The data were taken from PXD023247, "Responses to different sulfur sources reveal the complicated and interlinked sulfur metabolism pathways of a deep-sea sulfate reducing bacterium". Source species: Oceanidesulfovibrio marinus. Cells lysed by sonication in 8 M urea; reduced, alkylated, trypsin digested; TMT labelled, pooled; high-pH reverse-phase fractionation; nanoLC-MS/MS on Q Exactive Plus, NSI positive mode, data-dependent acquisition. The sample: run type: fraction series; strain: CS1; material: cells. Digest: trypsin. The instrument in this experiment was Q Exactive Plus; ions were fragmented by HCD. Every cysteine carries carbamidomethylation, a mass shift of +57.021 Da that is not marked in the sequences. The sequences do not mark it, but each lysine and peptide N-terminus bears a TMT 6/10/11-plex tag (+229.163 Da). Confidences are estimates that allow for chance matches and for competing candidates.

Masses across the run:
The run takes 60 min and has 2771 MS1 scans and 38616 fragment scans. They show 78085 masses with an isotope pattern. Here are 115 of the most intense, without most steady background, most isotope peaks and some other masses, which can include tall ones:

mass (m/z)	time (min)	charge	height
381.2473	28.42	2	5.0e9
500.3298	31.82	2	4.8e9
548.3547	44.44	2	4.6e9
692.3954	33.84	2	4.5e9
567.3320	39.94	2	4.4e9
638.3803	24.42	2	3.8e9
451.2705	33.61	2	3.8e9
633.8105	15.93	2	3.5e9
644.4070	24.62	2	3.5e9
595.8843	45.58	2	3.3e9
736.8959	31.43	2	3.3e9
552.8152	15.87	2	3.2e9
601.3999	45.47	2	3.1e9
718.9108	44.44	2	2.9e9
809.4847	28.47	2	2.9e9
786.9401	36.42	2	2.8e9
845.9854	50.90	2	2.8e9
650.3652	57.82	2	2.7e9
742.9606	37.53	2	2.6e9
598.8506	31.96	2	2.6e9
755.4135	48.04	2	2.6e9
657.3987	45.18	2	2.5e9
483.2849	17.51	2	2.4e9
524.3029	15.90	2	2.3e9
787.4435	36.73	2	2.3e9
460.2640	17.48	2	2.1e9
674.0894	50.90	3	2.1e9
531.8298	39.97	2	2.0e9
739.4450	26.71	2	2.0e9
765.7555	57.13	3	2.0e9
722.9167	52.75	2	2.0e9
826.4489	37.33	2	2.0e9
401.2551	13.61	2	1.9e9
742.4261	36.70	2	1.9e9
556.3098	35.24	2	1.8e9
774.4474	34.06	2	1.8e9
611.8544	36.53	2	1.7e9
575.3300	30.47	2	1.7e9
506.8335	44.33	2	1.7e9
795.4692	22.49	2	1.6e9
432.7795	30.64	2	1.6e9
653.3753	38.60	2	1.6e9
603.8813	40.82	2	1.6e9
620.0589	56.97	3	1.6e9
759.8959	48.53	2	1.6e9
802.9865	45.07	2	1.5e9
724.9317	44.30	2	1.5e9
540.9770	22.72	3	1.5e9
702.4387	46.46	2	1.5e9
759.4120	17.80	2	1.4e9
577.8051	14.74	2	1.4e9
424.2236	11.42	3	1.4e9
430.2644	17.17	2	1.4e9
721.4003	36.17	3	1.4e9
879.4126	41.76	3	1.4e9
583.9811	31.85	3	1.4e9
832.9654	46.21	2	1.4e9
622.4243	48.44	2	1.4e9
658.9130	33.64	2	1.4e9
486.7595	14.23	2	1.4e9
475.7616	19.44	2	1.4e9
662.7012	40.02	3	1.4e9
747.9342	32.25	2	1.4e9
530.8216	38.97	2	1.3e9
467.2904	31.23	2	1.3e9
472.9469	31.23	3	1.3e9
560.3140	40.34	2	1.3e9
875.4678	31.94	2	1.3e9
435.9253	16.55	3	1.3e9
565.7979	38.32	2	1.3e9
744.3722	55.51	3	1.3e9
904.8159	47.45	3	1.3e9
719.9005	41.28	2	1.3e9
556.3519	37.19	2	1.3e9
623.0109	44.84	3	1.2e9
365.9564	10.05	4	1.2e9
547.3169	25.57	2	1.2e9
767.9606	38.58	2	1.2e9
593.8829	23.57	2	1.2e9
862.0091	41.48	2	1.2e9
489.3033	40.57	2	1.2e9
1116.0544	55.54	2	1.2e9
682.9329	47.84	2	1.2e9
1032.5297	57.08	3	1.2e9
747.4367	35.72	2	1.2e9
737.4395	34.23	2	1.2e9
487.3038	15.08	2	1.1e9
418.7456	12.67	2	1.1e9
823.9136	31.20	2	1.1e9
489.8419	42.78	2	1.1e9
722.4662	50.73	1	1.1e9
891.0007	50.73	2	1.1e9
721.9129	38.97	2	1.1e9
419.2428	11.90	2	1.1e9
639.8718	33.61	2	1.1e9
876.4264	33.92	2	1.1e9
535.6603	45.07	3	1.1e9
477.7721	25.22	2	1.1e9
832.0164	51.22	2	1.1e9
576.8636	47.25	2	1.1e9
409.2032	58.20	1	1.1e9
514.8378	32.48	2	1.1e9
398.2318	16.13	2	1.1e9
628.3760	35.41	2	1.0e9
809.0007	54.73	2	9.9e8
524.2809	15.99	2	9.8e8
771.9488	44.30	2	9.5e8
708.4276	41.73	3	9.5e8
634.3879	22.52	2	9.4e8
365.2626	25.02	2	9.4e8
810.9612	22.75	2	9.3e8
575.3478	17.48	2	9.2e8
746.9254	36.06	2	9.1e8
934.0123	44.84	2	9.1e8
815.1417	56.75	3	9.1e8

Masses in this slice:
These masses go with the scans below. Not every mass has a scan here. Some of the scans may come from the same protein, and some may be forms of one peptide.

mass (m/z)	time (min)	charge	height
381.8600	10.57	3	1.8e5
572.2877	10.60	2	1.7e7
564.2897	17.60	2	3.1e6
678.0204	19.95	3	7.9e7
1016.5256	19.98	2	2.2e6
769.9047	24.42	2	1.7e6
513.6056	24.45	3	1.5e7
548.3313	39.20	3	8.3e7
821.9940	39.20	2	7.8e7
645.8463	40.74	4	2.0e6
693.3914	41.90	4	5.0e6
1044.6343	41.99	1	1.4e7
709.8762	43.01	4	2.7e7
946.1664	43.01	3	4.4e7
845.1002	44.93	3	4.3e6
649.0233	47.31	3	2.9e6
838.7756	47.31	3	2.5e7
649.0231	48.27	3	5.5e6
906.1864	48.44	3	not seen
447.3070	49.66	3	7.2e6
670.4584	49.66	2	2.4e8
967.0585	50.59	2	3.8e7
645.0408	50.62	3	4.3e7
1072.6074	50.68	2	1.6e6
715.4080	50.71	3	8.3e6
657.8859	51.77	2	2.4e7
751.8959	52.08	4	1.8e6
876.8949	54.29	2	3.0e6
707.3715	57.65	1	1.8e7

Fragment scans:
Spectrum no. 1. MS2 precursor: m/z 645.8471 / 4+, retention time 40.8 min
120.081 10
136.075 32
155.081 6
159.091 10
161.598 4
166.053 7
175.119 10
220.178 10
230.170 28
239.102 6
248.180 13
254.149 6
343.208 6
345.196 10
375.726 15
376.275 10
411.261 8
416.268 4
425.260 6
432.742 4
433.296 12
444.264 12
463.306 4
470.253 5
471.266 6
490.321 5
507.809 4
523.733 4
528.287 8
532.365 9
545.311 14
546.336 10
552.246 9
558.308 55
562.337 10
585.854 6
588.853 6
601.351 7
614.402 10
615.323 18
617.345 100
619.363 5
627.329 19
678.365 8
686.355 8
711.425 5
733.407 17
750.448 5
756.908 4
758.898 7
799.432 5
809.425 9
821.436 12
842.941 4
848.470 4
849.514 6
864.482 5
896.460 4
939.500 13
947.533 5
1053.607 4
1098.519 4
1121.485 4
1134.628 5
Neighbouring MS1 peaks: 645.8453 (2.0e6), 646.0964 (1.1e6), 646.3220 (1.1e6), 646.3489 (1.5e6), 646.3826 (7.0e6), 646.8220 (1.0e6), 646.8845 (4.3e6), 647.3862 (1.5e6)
Peak annotations:
y1 175.119
y3 343.208
y5 471.266
y6 528.287
y7 615.323
y8 686.355
y11 939.500
y11(2+) 470.253
y14(2+) 799.432
b2 490.321
b3 619.363
b4 733.407
b7 1098.519
b9(2+) 821.436
b3-H2O 601.351
internal PGV 254.149
immonium F 120.081
immonium Y 136.075
immonium W 159.091
intact tag 230.170
Ranking:
  FIENYSDWKPGVASGGAPAR (prob. 99%)
Protein: Methionine synthase (E8L03_04845, A0ABX6NCH0)

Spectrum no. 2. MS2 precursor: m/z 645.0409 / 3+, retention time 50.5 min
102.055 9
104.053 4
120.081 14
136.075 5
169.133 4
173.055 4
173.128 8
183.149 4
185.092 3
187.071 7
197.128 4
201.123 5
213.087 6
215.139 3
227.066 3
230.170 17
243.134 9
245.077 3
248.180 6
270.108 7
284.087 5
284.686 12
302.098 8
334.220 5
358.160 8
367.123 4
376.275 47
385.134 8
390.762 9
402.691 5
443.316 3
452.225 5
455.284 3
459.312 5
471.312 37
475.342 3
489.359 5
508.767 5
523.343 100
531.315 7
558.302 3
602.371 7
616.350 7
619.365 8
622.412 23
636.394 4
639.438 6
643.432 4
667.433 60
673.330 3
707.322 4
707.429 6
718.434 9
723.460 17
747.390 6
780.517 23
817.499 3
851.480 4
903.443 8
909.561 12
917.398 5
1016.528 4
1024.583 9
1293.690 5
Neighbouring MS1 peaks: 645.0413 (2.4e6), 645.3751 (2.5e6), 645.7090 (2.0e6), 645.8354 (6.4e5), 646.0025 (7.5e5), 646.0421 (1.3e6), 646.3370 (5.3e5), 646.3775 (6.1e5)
Peak annotations:
y1 376.275
y2 523.343
y3 622.412
y4 723.460
b3 471.312
b5 667.433
b6 780.517
b7 909.561
b8 1024.583
b11-H2O 1293.690
a3 443.316
a5 639.438
internal PV-CO 169.133
internal DG 173.055
internal TV-CO 173.128
internal GE 187.071
internal PV 197.128
internal TV 201.123
internal LE-CO 215.139
internal ED-H2O 227.066
internal LE 243.134
internal ED 245.077
internal EDG-H2O 284.087
internal EDG 302.098
internal LED 358.160
immonium E 102.055
immonium F 120.081
intact tag 230.170
Ranking:
  AGLPVLEDGETVFK (prob. 99%)
Protein: Methionine synthase (E8L03_04845, A0ABX6NCH0)

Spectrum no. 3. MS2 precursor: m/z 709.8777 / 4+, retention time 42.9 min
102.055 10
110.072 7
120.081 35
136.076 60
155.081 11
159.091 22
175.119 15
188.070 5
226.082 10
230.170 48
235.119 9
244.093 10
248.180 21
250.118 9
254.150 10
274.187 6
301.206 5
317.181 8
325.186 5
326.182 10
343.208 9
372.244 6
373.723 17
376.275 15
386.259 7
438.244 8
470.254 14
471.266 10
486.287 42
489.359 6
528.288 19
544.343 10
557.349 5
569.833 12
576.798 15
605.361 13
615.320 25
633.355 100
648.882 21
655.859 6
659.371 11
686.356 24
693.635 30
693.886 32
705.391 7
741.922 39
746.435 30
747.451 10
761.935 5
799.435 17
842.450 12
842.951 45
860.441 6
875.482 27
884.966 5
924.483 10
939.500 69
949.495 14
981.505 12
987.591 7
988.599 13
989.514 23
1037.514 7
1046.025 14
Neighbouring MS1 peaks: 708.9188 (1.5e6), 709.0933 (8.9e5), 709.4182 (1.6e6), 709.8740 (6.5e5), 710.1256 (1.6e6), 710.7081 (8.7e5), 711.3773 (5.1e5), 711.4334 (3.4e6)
Relative to scan 1, this peptide measures about 256.12 Da heavier. The peaks in common include that scan's y3, y5, y6, y7, y8, y11, y11(2+) and y14(2+). Moved by the same mass, divided by the ion's charge: scan 1's b2 to 746.435 (b5 here), b3 to 875.482 (b6 here), b9(2+) to 949.495 (b12(2+) here).
Peak annotations:
y1 175.119
y3 343.208
y5 471.266
y6 528.288
y7 615.320
y8 686.356
y10 842.450
y11 939.500
y11(2+) 470.254
y12(2+) 648.882
y13(2+) 741.922
y14(2+) 799.435
y15(2+) 842.951
y16(2+) 924.483
y17(2+) 981.505
y18(2+) 1046.025
b1 301.206
b2 372.244
b3 486.287
b4 633.355
b5 746.435
b6 875.482
b12(2+) 949.495
y3-NH3 326.182
y18-NH3(2+) 1037.514
a4 605.361
internal PG 155.081
internal EN-H2O 226.082
internal EN 244.093
internal PGV 254.150
internal PGVA 325.186
internal WK 544.343
internal DWK 659.371
immonium E 102.055
immonium F 120.081
immonium Y 136.076
immonium W 159.091
intact tag 230.170
Ranking:
  AANFIENYSDWKPGVASGGAPAR (prob. 99%)
Protein: Methionine synthase (E8L03_04845, A0ABX6NCH0)

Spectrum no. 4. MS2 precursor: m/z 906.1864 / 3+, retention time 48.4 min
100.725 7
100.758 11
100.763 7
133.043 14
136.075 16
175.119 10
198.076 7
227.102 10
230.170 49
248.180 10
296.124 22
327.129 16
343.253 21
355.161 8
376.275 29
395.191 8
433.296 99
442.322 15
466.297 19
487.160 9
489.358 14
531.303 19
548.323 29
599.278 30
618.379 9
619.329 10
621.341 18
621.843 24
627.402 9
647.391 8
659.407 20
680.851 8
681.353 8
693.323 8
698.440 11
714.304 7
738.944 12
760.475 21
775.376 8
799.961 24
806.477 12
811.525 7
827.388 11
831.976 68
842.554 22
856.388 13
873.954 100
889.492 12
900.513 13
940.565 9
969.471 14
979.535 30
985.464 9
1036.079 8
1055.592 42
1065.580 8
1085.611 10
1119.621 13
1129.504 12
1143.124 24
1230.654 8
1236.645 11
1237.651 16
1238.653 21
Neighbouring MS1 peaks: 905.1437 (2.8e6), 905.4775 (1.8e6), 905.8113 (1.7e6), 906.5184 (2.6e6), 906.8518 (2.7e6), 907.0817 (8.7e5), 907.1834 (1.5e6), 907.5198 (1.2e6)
Peak annotations:
y1 376.275
y2 433.296
y3 548.323
y4 647.391
y5 760.475
y8 1119.621
y9(2+) 738.944
y11(2+) 831.976
b1 343.253
b2 442.322
b4 627.402
b5 698.440
b6 811.525
b7 940.565
precursor-NH3(3+) 900.513
intact tag 230.170
Ranking:
  LVNAALENGEKPFDIVN(deam)GK (prob. 99%)
Protein: Methionine synthase (E8L03_04845, A0ABX6NCH0)

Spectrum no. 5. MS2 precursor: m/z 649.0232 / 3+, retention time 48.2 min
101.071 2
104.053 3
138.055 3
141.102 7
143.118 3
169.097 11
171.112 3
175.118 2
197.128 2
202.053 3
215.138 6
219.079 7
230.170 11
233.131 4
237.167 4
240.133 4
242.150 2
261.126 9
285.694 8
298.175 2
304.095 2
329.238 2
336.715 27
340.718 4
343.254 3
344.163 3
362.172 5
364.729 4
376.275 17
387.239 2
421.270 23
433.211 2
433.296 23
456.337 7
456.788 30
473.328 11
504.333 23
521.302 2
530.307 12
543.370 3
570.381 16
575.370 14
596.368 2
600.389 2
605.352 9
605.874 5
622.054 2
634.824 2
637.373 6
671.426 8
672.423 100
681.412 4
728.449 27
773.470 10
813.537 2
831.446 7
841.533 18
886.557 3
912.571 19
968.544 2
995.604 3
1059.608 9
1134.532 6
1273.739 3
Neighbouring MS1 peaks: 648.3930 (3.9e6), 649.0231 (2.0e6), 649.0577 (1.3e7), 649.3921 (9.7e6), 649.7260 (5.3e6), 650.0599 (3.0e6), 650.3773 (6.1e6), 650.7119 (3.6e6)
Peak annotations:
y1 376.275
y2 473.328
y2(2+) 237.167
y3 570.381
y3(2+) 285.694
b3 605.352
b5 831.446
b8 1134.532
y4-NH3 681.412
immonium Q 101.071
immonium M 104.053
intact tag 230.170
Ranking:
  FLDPEMN(deam)GIQPPK (prob. 65%)
  anything else (prob. 35%)
Protein: Uncharacterized protein (DQK91_00635, A0A6P1ZPJ1), if the peptide is right

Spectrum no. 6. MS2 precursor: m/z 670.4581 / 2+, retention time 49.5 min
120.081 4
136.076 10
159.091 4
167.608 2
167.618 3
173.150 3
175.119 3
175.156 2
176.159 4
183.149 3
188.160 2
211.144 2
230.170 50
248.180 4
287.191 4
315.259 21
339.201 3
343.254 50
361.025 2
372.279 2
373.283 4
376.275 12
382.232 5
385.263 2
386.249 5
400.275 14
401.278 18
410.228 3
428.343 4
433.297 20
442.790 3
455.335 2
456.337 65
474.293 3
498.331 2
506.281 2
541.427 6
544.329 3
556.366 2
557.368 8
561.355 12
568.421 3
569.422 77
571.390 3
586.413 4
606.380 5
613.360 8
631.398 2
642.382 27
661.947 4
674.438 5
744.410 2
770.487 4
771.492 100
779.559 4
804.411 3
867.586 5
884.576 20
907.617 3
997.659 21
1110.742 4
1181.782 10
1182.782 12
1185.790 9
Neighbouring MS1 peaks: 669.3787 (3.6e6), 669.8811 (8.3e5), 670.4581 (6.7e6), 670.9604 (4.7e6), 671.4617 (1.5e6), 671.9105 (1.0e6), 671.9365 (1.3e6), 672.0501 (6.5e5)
Peak annotations:
y1 376.275
y2 433.297
y3 561.355
y4 674.438
y5 771.492
y5(2+) 386.249
y6 884.576
y6(2+) 442.790
y7 997.659
b1 343.254
b2 456.337
b3 569.422
b5 779.559
b6 907.617
y3-NH3 544.329
a1 315.259
a2 428.343
a3 541.427
precursor-NH3(2+) 661.947
internal LP-CO 183.149
internal LP 211.144
internal PLQ 339.201
intact tag 230.170
Ranking:
  ILLPLQGK (prob. 99%)
Protein: Methionine synthase (E8L03_04845, A0ABX6NCH0)

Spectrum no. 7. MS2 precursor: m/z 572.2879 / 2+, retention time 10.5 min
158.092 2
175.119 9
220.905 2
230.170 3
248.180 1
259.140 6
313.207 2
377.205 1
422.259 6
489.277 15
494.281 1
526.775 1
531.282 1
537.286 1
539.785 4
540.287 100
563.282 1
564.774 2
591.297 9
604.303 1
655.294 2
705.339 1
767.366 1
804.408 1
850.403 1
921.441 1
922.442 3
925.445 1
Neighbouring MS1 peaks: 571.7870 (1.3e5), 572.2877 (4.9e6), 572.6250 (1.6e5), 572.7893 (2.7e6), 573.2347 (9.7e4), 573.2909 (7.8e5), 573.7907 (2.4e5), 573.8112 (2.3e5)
Peak annotations:
y1 175.119
y5 489.277
y6 604.303
y7 767.366
b1 377.205
b3 655.294
y1-NH3 158.092
y2-NH3 259.140
b3-CH4SO 591.297
b5-CH4SO 705.339
b6-CH4SO 804.408
precursor-CH4SO(2+) 540.287
precursor-H2O(2+) 563.282
intact tag 230.170
Ranking:
  M(ox)YN(deam)GGVTR (prob. 99%)
Protein: Uncharacterized protein (DQK91_00635, A0A6P1ZPJ1)

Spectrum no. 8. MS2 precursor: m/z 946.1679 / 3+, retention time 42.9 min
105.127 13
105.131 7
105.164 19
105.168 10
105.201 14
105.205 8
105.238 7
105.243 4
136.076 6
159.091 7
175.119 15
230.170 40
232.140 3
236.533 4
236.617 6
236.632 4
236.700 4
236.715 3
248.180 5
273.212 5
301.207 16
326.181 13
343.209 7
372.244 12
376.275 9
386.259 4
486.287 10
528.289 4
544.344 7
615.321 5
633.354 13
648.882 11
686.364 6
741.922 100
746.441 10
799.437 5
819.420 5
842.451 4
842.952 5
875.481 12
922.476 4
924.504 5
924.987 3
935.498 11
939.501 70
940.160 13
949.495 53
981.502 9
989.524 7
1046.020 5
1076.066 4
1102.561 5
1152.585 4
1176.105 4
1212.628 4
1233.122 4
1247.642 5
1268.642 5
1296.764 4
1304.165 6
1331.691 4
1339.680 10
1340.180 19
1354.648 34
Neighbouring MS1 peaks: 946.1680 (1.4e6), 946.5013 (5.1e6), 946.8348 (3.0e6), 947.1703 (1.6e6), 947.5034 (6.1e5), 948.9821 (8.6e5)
The same neutral mass as scan 3, at another charge and at about the same time. Shared peaks include scan 3's y10, y11, y12(2+), y13(2+), y14(2+), y15(2+), y17(2+) and y18(2+).
Peak annotations:
y1 175.119
y3 343.209
y6 528.289
y7 615.321
y8 686.364
y10 842.451
y11 939.501
y12 1296.764
y12(2+) 648.882
y13(2+) 741.922
y14(2+) 799.437
y15(2+) 842.952
y17(2+) 981.502
y18(2+) 1046.020
y19(2+) 1102.561
y20(2+) 1176.105
y21(2+) 1233.122
y22(2+) 1268.642
b1 301.207
b2 372.244
b3 486.287
b4 633.354
b5 746.441
b6 875.481
b7 989.524
b8 1152.585
b10 1354.648
b12(2+) 949.495
b15(2+) 1076.066
b20(2+) 1247.642
b22(2+) 1331.691
y3-NH3 326.181
y11-NH3 922.476
a1 273.212
precursor-H2O(3+) 940.160
internal WK 544.344
immonium Y 136.076
immonium W 159.091
intact tag 230.170
Ranking:
  AANFIENYSDWKPGVASGGAPAR (prob. 99%)
Protein: Methionine synthase (E8L03_04845, A0ABX6NCH0)

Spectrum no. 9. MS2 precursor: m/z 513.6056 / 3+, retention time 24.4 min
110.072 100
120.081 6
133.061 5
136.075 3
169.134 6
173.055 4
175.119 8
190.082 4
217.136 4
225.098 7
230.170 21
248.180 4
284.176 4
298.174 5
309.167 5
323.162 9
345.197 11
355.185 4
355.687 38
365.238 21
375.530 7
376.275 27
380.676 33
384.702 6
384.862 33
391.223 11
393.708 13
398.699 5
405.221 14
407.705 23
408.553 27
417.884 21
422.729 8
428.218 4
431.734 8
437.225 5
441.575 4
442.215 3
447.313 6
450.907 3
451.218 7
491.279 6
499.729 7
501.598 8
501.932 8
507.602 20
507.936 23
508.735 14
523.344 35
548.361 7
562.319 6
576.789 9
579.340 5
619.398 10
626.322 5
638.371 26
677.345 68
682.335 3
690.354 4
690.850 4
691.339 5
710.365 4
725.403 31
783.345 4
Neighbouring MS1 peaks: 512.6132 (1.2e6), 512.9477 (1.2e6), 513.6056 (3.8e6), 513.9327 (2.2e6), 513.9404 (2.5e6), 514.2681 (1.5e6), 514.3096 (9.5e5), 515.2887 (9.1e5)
Peak annotations:
y1 376.275
y2 523.344
y3 638.371
y4 725.403
y5(2+) 431.734
b2 491.279
b3 562.319
b4 677.345
b5(2+) 407.705
b6(2+) 451.218
b7(2+) 508.735
y5-H2O(2+) 422.729
b5-H2O(2+) 398.699
b6-H2O(2+) 442.215
b7-H2O(2+) 499.729
precursor-H2O(3+) 507.602
internal HS 225.098
immonium H 110.072
immonium F 120.081
intact tag 230.170
precursor-H2O(3+) isotope 507.936
Ranking:
  FNADHSDFK (prob. 99%)
Protein: Uncharacterized protein (DQK91_00635, A0A6P1ZPJ1)

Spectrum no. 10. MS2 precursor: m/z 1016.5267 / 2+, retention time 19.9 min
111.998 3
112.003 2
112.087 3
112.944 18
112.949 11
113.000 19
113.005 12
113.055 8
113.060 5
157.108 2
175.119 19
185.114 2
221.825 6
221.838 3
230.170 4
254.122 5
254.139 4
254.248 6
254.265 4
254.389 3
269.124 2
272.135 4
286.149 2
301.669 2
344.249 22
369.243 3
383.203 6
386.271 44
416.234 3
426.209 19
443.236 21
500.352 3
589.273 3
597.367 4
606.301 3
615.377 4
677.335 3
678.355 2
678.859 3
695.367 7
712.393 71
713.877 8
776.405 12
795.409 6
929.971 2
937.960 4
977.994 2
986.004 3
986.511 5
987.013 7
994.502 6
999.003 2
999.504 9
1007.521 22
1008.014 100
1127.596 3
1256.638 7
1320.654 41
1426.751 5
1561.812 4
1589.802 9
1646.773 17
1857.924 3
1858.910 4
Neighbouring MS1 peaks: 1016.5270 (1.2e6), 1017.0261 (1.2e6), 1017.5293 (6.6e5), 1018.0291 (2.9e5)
Peak annotations:
y1 175.119
y4 443.236
y5 606.301
y6 677.335
y7 776.405
y12 1320.654
y15 1646.773
b1 386.271
b3 597.367
b4 712.393
b8 1127.596
b9 1256.638
b10(2+) 678.355
b11 1426.751
b11(2+) 713.877
b12 1589.802
b12(2+) 795.409
b15 1857.924
y1-H2O 157.108
y2-NH3 272.135
y4-NH3 426.209
y5-NH3 589.273
b4-NH3 695.367
a12 1561.812
precursor-H2O(2+) 1007.521
precursor-NH3(2+) 1008.014
internal PGN 269.124
immonium R-NH3 112.087
intact tag 230.170
b10(2+) isotope 678.859
Ranking:
  RPNDSTINEVAYPGNR (prob. 99%)
Protein: Uncharacterized protein (DQK91_00635, A0A6P1ZPJ1)

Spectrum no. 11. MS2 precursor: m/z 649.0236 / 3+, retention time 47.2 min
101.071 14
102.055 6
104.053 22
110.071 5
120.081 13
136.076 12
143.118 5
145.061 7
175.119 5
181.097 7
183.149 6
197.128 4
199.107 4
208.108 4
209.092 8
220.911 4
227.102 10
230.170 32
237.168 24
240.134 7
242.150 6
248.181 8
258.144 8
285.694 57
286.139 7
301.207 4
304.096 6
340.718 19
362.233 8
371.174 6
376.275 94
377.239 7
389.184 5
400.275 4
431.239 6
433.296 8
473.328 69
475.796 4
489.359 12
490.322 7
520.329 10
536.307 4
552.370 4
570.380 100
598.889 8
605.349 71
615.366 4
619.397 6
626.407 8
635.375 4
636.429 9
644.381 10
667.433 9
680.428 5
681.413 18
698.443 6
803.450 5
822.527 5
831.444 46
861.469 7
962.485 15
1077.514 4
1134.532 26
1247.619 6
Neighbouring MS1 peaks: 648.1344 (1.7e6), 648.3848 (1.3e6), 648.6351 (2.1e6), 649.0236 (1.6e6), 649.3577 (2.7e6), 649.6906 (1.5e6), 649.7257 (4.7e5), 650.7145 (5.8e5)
Peak annotations:
y1 376.275
y2 473.328
y2(2+) 237.168
y3 570.380
y3(2+) 285.694
y4 698.443
b1 377.239
b2 490.322
b3 605.349
b5 831.444
b6 962.485
b7 1077.514
b8 1134.532
b9 1247.619
y3-H2O 552.370
y4-H2O 680.428
y4-NH3 681.413
a5 803.450
internal PE-CO 199.107
internal PE-H2O 209.092
internal PE 227.102
internal IQ 242.150
internal N(deam)GI 286.139
internal MN(deam)G 304.096
immonium Q 101.071
immonium E 102.055
immonium M 104.053
immonium F 120.081
intact tag 230.170
Ranking:
  FLDPEMN(deam)GIQPPK (prob. 99%)
Protein: Uncharacterized protein (DQK91_00635, A0A6P1ZPJ1)

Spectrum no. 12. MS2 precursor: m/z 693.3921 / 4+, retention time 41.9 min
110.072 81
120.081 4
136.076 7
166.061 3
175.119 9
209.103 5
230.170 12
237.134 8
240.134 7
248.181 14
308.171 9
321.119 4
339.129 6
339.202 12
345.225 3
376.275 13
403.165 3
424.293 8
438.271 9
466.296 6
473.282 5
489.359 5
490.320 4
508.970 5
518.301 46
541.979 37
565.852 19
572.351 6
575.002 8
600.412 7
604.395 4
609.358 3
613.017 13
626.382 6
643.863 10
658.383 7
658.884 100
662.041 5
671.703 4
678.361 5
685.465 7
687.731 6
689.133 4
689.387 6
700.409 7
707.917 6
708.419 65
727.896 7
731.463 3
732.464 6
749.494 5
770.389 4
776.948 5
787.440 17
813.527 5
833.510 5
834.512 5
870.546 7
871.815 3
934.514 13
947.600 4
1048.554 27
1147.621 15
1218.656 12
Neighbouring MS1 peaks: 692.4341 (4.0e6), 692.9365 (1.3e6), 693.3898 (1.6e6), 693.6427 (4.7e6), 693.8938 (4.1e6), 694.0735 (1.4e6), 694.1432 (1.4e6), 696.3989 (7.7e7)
Peak annotations:
y1 175.119
y3 345.225
y4 473.282
y5 572.351
y6 700.409
y7 787.440
y8 934.514
y9 1048.554
y10 1147.621
y11 1218.656
y12(2+) 678.361
y13(2+) 727.896
b3(2+) 424.293
b6(2+) 565.852
b8(2+) 658.884
b9(2+) 708.419
b10(2+) 776.948
b10(3+) 518.301
b11(3+) 541.979
b12(3+) 575.002
b13(3+) 613.017
b14(3+) 662.041
precursor-NH3(4+) 689.133
internal HA 209.103
internal VH 237.134
internal VHA 308.171
immonium H 110.072
immonium F 120.081
intact tag 230.170
precursor-NH3(4+) isotope 689.387
Ranking:
  FKLPADADVHAVNFSQVQVAR (prob. 99%)
Protein: Methionine synthase (E8L03_04845, A0ABX6NCH0)

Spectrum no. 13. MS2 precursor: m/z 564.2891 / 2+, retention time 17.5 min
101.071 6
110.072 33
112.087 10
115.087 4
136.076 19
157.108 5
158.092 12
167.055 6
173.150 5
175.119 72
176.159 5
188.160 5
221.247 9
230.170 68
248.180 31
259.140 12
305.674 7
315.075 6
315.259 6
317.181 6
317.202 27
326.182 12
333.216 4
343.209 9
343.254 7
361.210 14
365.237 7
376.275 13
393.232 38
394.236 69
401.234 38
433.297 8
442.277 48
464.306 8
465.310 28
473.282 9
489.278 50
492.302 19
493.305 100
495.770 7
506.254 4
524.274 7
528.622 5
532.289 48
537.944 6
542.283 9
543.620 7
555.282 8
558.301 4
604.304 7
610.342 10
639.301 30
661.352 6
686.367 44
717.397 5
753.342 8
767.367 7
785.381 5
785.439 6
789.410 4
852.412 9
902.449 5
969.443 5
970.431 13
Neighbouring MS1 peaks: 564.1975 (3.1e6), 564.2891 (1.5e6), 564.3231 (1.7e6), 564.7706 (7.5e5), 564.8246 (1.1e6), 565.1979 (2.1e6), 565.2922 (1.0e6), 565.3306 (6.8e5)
Against scan 7, this peptide measures about 16.00 Da lighter. Recurring here: scan 7's y1, y5, y6 and y7. Shifted by that mass: that scan's b1 to 361.210, b3 to 639.301.
Peak annotations:
y1 175.119
y5 489.278
y6 604.304
y7 767.367
b1 361.210
b2 524.274
b3 639.301
b5 753.342
b6 852.412
y1-H2O 157.108
y1-NH3 158.092
y2-NH3 259.140
a1 333.216
precursor-H2O(2+) 555.282
immonium R-NH3 112.087
immonium Y 136.076
intact tag 230.170
Ranking:
  MYN(deam)GGVTR (prob. 99%)
Protein: Uncharacterized protein (DQK91_00635, A0A6P1ZPJ1)

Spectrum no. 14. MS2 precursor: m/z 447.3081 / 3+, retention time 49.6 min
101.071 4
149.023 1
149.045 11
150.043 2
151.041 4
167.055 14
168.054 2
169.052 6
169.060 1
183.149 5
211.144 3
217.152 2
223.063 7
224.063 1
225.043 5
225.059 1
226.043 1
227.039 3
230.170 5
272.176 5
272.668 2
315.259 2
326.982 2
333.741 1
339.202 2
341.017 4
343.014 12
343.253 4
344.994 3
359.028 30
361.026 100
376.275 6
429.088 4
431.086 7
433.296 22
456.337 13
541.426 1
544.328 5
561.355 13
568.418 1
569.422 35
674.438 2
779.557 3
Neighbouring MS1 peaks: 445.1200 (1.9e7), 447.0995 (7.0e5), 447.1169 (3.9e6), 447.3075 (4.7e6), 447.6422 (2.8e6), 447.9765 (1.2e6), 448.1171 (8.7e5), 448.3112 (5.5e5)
Same neutral mass as scan 6, in a different charge state and at about the same time. Recurring here: that scan's b1, b2, b3, b5, y1, y2, y3 and y4.
Peak annotations:
y1 376.275
y2 433.296
y2(2+) 217.152
y3 561.355
y4 674.438
b1 343.253
b2 456.337
b3 569.422
b5 779.557
y3-NH3 544.328
y3-NH3(2+) 272.668
a1 315.259
a3 541.426
internal PLQ 339.202
immonium Q 101.071
intact tag 230.170
Ranking:
  ILLPLQGK (prob. 99%)
Protein: Methionine synthase (E8L03_04845, A0ABX6NCH0)

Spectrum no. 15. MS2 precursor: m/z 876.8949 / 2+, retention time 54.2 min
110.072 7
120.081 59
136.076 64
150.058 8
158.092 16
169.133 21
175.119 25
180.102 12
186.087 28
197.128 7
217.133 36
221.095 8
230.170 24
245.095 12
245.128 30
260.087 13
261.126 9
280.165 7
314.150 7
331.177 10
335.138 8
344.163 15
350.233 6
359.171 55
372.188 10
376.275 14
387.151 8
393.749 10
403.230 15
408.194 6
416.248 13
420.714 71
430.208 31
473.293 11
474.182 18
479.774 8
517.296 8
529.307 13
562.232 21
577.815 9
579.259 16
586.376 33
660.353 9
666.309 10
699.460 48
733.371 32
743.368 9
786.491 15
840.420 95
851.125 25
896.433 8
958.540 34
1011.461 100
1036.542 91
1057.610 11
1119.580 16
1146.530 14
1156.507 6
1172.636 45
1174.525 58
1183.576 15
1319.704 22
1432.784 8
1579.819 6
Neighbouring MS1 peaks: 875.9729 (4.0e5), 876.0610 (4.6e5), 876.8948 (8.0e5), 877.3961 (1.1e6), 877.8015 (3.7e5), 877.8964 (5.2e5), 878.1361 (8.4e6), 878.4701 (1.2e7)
Peak annotations:
y1 150.058
y2 221.095
y3 335.138
y5 579.259
b1 416.248
b2 517.296
b4 733.371
b5 896.433
b6 1011.461
b7 1174.525
y5-NH3 562.232
b7-H2O 1156.507
a7 1146.530
internal PFN 359.171
internal YPF 408.194
internal PFNA 430.208
immonium F 120.081
immonium Y 136.076
intact tag 230.170
Ranking:
  WTTDYDYPFNAM (prob. 99%)
Protein: Uncharacterized protein (DQK91_00635, A0A6P1ZPJ1)

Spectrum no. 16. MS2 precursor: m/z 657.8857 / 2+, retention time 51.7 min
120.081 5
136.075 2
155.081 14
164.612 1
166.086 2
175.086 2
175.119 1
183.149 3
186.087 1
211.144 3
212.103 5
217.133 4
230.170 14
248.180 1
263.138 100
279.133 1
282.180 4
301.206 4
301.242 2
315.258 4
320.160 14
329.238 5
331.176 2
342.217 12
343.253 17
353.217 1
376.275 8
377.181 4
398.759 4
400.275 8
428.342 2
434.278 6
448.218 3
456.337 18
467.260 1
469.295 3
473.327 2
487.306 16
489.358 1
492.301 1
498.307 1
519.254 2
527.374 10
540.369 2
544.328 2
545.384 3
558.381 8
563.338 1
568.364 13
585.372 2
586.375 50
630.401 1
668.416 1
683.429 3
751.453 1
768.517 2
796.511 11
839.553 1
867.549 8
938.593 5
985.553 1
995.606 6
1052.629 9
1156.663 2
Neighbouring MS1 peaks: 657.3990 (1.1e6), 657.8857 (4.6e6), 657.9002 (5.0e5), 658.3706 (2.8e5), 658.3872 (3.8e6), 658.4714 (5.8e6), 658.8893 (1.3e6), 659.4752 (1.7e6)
Peak annotations:
y1 166.086
y2 263.138
y3 320.160
y4 377.181
y5 448.218
y6 519.254
b1 301.206
b2 400.275
b3 487.306
b4 586.375
b5 683.429
b6 796.511
b7 867.549
b8 938.593
b9 995.606
b10 1052.629
b3-H2O 469.295
b4-H2O 568.364
a4 558.381
a6 768.517
a7 839.553
internal GP 155.081
internal PI-CO 183.149
internal AGG 186.087
internal PI 211.144
internal GGP 212.103
internal PIA 282.180
internal PIAA 353.217
internal PIAAGG 467.260
immonium F 120.081
intact tag 230.170
Ranking:
  AVSVPIAAGGPF (prob. 99%)
Protein: Methionine synthase (E8L03_04845, A0ABX6NCH0)

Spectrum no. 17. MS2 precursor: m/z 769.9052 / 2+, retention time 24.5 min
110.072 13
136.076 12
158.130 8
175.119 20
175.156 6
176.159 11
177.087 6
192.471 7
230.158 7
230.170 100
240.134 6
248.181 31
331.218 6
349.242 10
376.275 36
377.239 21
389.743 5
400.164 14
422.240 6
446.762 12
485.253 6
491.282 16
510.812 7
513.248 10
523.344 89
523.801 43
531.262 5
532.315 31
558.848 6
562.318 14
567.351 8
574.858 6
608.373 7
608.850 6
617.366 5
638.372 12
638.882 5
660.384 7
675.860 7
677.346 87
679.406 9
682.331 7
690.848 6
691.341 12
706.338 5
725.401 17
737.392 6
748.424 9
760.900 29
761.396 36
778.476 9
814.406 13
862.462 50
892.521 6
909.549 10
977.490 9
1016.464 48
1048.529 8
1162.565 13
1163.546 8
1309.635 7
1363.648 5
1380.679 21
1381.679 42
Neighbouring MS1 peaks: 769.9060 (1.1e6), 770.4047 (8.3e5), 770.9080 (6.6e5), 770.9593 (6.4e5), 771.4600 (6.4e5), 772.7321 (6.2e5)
Same neutral mass as scan 9, at another charge and at about the same time. Recurring here: scan 9's b2, b3, b4, y1, y2, y3 and y4.
Peak annotations:
y1 376.275
y2 523.344
y3 638.372
y4 725.401
y5 862.462
y6 977.490
y7 1048.529
y8 1162.565
b1 377.239
b2 491.282
b3 562.318
b4 677.346
b5 814.406
b7 1016.464
a1 349.242
precursor-H2O(2+) 760.900
precursor-NH3(2+) 761.396
immonium H 110.072
intact tag 230.170
Ranking:
  FNADHSDFK (prob. 99%)
Protein: Uncharacterized protein (DQK91_00635, A0A6P1ZPJ1)

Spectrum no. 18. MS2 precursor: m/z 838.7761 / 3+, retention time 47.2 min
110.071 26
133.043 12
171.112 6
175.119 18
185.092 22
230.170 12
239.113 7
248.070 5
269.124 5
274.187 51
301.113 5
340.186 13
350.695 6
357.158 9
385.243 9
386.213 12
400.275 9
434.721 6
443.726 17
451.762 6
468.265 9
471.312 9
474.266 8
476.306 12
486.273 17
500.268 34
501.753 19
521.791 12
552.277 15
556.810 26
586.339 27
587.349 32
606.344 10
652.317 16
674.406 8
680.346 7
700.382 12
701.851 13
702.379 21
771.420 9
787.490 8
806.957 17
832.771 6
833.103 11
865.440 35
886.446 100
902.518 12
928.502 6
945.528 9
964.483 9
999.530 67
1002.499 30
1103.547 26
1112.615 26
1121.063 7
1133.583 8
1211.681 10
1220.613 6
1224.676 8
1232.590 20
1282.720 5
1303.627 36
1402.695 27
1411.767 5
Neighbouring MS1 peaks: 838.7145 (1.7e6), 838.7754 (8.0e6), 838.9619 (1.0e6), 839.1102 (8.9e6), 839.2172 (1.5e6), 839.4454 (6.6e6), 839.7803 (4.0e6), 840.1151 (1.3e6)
Peak annotations:
y1 175.119
y2 274.187
y4 474.266
y5 587.349
y6 702.379
y7 865.440
y8 1002.499
y8(2+) 501.753
y9 1103.547
y9(2+) 552.277
y10 1232.590
y11 1303.627
y11(2+) 652.317
y12 1402.695
y12(2+) 701.851
b2 400.275
b3 471.312
b4 586.339
b6 700.382
b7 771.420
b8 886.446
b9 999.530
b10 1112.615
b11 1211.681
b12 1282.720
b13 1411.767
b17(2+) 964.483
b20(2+) 1121.063
precursor-H2O(3+) 832.771
precursor-NH3(3+) 833.103
internal VA 171.112
internal TH 239.113
internal ADGG 301.113
immonium H 110.071
intact tag 230.170
Ranking:
  GIADGGADLIVAETHYDLAEVR (prob. 99%)
Protein: Methionine synthase (E8L03_04845, A0ABX6NCH0)

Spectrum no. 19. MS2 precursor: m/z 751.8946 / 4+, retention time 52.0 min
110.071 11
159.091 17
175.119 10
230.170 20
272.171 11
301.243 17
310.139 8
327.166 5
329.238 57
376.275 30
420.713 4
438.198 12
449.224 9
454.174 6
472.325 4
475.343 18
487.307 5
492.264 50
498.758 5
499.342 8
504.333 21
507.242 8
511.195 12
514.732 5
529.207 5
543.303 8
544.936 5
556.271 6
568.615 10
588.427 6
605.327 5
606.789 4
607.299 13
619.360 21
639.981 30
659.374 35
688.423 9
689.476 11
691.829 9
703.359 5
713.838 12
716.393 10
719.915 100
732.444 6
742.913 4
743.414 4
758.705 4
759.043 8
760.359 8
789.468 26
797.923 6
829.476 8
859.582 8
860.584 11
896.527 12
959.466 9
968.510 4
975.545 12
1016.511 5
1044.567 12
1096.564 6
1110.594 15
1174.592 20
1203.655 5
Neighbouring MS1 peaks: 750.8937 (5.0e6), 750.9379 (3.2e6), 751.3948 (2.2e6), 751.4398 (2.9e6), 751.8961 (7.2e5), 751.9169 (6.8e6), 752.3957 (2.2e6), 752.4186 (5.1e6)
Peak annotations:
y1 376.275
y2 504.333
y3 619.360
y4 732.444
y5 789.468
y6 975.545
y8 1203.655
b2 492.264
b5 703.359
b6(2+) 420.713
b7(2+) 449.224
b8(2+) 498.758
y2-NH3 487.307
immonium H 110.071
immonium W 159.091
intact tag 230.170
Ranking:
  FDPGGHGVNGVDHLAVDLWGLDQK (prob. 90%)
Protein: Uncharacterized protein (DQK91_00635, A0A6P1ZPJ1)

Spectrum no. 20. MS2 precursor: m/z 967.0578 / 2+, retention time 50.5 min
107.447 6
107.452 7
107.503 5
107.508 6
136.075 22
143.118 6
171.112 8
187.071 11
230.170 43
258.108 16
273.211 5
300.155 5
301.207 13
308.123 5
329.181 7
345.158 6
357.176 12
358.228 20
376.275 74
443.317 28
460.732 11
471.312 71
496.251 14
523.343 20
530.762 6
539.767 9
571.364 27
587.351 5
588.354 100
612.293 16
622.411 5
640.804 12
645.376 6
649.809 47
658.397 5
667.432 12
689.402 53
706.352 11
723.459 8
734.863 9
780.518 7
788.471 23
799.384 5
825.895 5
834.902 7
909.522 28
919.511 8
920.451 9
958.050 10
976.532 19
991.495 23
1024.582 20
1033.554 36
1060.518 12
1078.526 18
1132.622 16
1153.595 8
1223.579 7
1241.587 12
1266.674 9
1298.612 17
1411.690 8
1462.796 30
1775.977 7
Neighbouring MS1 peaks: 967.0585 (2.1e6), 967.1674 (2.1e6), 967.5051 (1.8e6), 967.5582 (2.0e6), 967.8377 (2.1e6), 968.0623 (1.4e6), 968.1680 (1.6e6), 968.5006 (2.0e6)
The same neutral mass as scan 2, at another charge and at about the same time. The peaks in common include that scan's b3, b5, b6, b8, y1, y2, y3 and y4.
Peak annotations:
y1 376.275
y2 523.343
y3 622.411
y4 723.459
y6 909.522
y8 1153.595
y9 1266.674
y11 1462.796
b1 301.207
b2 358.228
b3 471.312
b5 667.432
b6 780.518
b8 1024.582
a1 273.211
a3 443.317
precursor-H2O(2+) 958.050
intact tag 230.170
Ranking:
  AGLPVLEDGETVFK (prob. 99%)
Protein: Methionine synthase (E8L03_04845, A0ABX6NCH0)

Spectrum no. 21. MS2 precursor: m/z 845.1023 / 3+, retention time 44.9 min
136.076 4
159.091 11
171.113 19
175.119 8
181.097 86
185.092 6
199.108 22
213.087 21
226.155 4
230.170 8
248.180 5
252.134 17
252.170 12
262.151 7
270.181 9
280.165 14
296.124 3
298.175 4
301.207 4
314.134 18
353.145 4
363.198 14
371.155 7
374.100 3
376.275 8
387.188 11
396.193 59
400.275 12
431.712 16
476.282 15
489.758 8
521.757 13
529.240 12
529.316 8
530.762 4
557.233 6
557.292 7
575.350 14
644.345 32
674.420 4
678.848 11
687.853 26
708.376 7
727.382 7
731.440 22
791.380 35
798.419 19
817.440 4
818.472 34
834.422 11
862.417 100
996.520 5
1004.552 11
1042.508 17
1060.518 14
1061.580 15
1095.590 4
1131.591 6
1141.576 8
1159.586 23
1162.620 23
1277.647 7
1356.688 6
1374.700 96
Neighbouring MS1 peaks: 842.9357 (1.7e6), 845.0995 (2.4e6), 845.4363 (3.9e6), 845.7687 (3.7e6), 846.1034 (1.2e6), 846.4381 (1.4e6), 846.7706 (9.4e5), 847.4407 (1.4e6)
Peak annotations:
y1 175.119
y2 262.151
y3 363.198
y4 476.282
y5 575.350
y6 674.420
y7 731.440
y8 818.472
y9 1004.552
y10 1061.580
y11 1162.620
y12 1277.647
y13 1374.700
y13(2+) 687.853
b1 301.207
b2 400.275
b3 529.316
b4 644.345
b5 791.380
b6 862.417
b8 1060.518
b9 1159.586
y13-H2O 1356.688
y13-H2O(2+) 678.848
b5-CH4SO 727.382
b6-CH4SO 798.419
b8-CH4SO 996.520
b8-H2O 1042.508
b9-CH4SO 1095.590
b9-H2O 1141.576
a6 834.422
a9 1131.591
internal PT-CO 171.113
internal PT-H2O 181.097
internal PD-CO 185.092
internal PT 199.108
internal PD 213.087
internal PTV-H2O 280.165
internal PDT-H2O 296.124
internal PTV 298.175
internal PDT 314.134
internal PDTG 371.155
internal PDTGW 557.233
immonium W 159.091
intact tag 230.170
Ranking:
  AVEDM(ox)APTVPDTGWSGVVLTSR (prob. 99%)
Protein: Methionine synthase (E8L03_04845, A0ABX6NCH0)

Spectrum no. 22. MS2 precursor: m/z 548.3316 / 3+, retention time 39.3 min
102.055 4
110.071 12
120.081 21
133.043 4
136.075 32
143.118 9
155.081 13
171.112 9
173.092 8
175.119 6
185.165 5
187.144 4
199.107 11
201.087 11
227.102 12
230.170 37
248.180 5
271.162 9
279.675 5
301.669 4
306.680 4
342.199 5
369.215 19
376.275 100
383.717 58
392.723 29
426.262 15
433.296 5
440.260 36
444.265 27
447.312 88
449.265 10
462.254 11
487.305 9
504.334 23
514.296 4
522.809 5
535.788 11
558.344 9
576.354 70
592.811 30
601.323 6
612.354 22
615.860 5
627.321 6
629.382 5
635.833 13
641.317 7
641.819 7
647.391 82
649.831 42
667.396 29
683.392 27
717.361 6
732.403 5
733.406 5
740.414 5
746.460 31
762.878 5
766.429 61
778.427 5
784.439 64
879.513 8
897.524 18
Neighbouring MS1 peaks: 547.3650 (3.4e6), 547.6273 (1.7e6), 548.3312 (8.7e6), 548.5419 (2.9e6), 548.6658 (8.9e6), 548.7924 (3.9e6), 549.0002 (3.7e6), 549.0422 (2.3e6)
Peak annotations:
y1 376.275
y2 447.312
y3 576.354
y4 647.391
y5 746.460
b2 444.265
b4 612.354
b5 683.392
b6 784.439
b7 897.524
y3-H2O 558.344
y3-H2O(2+) 279.675
y4-H2O 629.382
b6-H2O 766.429
b7-H2O 879.513
internal VA-CO 143.118
internal AT-H2O 155.081
internal VA 171.112
internal AT 173.092
internal AE 201.087
immonium E 102.055
intact tag 230.170
Ranking:
  DVPAATIVAEAK (prob. 99%)
Protein: Methionine synthase (E8L03_04845, A0ABX6NCH0)

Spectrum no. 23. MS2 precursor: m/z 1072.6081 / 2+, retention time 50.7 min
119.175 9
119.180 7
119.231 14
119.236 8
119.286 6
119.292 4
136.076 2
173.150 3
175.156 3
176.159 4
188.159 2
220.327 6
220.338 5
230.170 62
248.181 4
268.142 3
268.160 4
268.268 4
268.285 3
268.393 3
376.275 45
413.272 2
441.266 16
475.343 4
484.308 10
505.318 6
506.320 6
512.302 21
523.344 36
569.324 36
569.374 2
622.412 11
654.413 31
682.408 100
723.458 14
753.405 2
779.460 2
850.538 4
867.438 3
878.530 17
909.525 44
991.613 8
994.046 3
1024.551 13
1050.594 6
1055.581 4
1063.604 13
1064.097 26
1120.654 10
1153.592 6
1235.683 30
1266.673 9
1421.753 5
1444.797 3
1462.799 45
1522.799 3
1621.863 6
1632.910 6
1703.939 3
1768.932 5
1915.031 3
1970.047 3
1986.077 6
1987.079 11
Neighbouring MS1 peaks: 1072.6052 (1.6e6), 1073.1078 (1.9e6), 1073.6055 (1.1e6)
Compared with scan 20, the neutral mass is about 211.10 Da heavier. The peaks in common include scan 20's y1, y2, y3, y4, y6, y8, y9 and y11. Moved by the same mass: that scan's b1 to 512.302 (b3 here), b2 to 569.324 (b4 here), b3 to 682.408 (b5 here), b5 to 878.530 (b7 here), b6 to 991.613 (b8 here).
Peak annotations:
y1 376.275
y2 523.344
y3 622.412
y4 723.458
y6 909.525
y7 1024.551
y8 1153.592
y9 1266.673
y11 1462.799
y13 1632.910
y14 1703.939
b2 441.266
b3 512.302
b4 569.324
b5 682.408
b6 779.460
b7 878.530
b8 991.613
b9 1120.654
b10 1235.683
b12 1421.753
b13 1522.799
b14 1621.863
b15 1768.932
y2-NH3 506.320
y11-H2O 1444.797
a2 413.272
a3 484.308
a5 654.413
a7 850.538
precursor-H2O(2+) 1063.604
precursor-NH3(2+) 1064.097
intact tag 230.170
Ranking:
  PNAGLPVLEDGETVFK (prob. 99%)
Protein: Methionine synthase (E8L03_04845, A0ABX6NCH0)

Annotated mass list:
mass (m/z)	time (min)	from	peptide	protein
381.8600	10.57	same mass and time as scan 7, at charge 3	M(ox)YN(deam)GGVTR	Uncharacterized protein (A0A6P1ZPJ1)
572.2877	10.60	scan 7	M(ox)YN(deam)GGVTR	Uncharacterized protein (A0A6P1ZPJ1)
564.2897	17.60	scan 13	MYN(deam)GGVTR	Uncharacterized protein (A0A6P1ZPJ1)
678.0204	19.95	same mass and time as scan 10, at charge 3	RPNDSTINEVAYPGNR	Uncharacterized protein (A0A6P1ZPJ1)
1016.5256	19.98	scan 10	RPNDSTINEVAYPGNR	Uncharacterized protein (A0A6P1ZPJ1)
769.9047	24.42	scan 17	FNADHSDFK	Uncharacterized protein (A0A6P1ZPJ1)
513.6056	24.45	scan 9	FNADHSDFK	Uncharacterized protein (A0A6P1ZPJ1)
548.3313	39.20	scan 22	DVPAATIVAEAK	Methionine synthase (A0ABX6NCH0)
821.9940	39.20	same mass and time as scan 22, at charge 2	DVPAATIVAEAK	Methionine synthase (A0ABX6NCH0)
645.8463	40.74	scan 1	FIENYSDWKPGVASGGAPAR	Methionine synthase (A0ABX6NCH0)
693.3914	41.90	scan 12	FKLPADADVHAVNFSQVQVAR	Methionine synthase (A0ABX6NCH0)
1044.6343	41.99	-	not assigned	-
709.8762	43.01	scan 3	AANFIENYSDWKPGVASGGAPAR	Methionine synthase (A0ABX6NCH0)
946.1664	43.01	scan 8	AANFIENYSDWKPGVASGGAPAR	Methionine synthase (A0ABX6NCH0)
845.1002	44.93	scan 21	AVEDM(ox)APTVPDTGWSGVVLTSR	Methionine synthase (A0ABX6NCH0)
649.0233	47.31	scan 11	FLDPEMN(deam)GIQPPK	Uncharacterized protein (A0A6P1ZPJ1)
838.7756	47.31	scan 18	GIADGGADLIVAETHYDLAEVR	Methionine synthase (A0ABX6NCH0)
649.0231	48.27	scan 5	FLDPEMN(deam)GIQPPK (uncertain)	Uncharacterized protein (A0A6P1ZPJ1), if the peptide is right
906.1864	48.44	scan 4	LVNAALENGEKPFDIVN(deam)GK	Methionine synthase (A0ABX6NCH0)
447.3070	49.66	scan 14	ILLPLQGK	Methionine synthase (A0ABX6NCH0)
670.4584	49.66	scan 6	ILLPLQGK	Methionine synthase (A0ABX6NCH0)
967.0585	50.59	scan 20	AGLPVLEDGETVFK	Methionine synthase (A0ABX6NCH0)
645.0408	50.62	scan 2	AGLPVLEDGETVFK	Methionine synthase (A0ABX6NCH0)
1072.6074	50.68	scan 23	PNAGLPVLEDGETVFK	Methionine synthase (A0ABX6NCH0)
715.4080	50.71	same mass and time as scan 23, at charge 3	PNAGLPVLEDGETVFK	Methionine synthase (A0ABX6NCH0)
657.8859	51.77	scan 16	AVSVPIAAGGPF	Methionine synthase (A0ABX6NCH0)
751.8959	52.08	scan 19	FDPGGHGVNGVDHLAVDLWGLDQK	Uncharacterized protein (A0A6P1ZPJ1)
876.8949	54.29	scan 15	WTTDYDYPFNAM	Uncharacterized protein (A0A6P1ZPJ1)
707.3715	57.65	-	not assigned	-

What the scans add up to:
- Scans 1, 2, 3, 4, 6, 8, 12, 14, 16, 18, 20, 21, 22 and 23: 11 peptides of Methionine synthase (E8L03_04845, A0ABX6NCH0). These scans cover residues 52-72, 116-137, 213-228, 266-299, 419-426, 549-571, 599-617 and 703-714 of its 791 residues.
- Scans 7, 9, 10, 11, 13, 15, 17 and 19: 6 peptides of Uncharacterized protein (DQK91_00635, A0A6P1ZPJ1). These scans cover residues 288-300, 325-336, 346-369, 421-428, 528-536 and 761-776 of its 776 residues. Scan 5 may belong here too.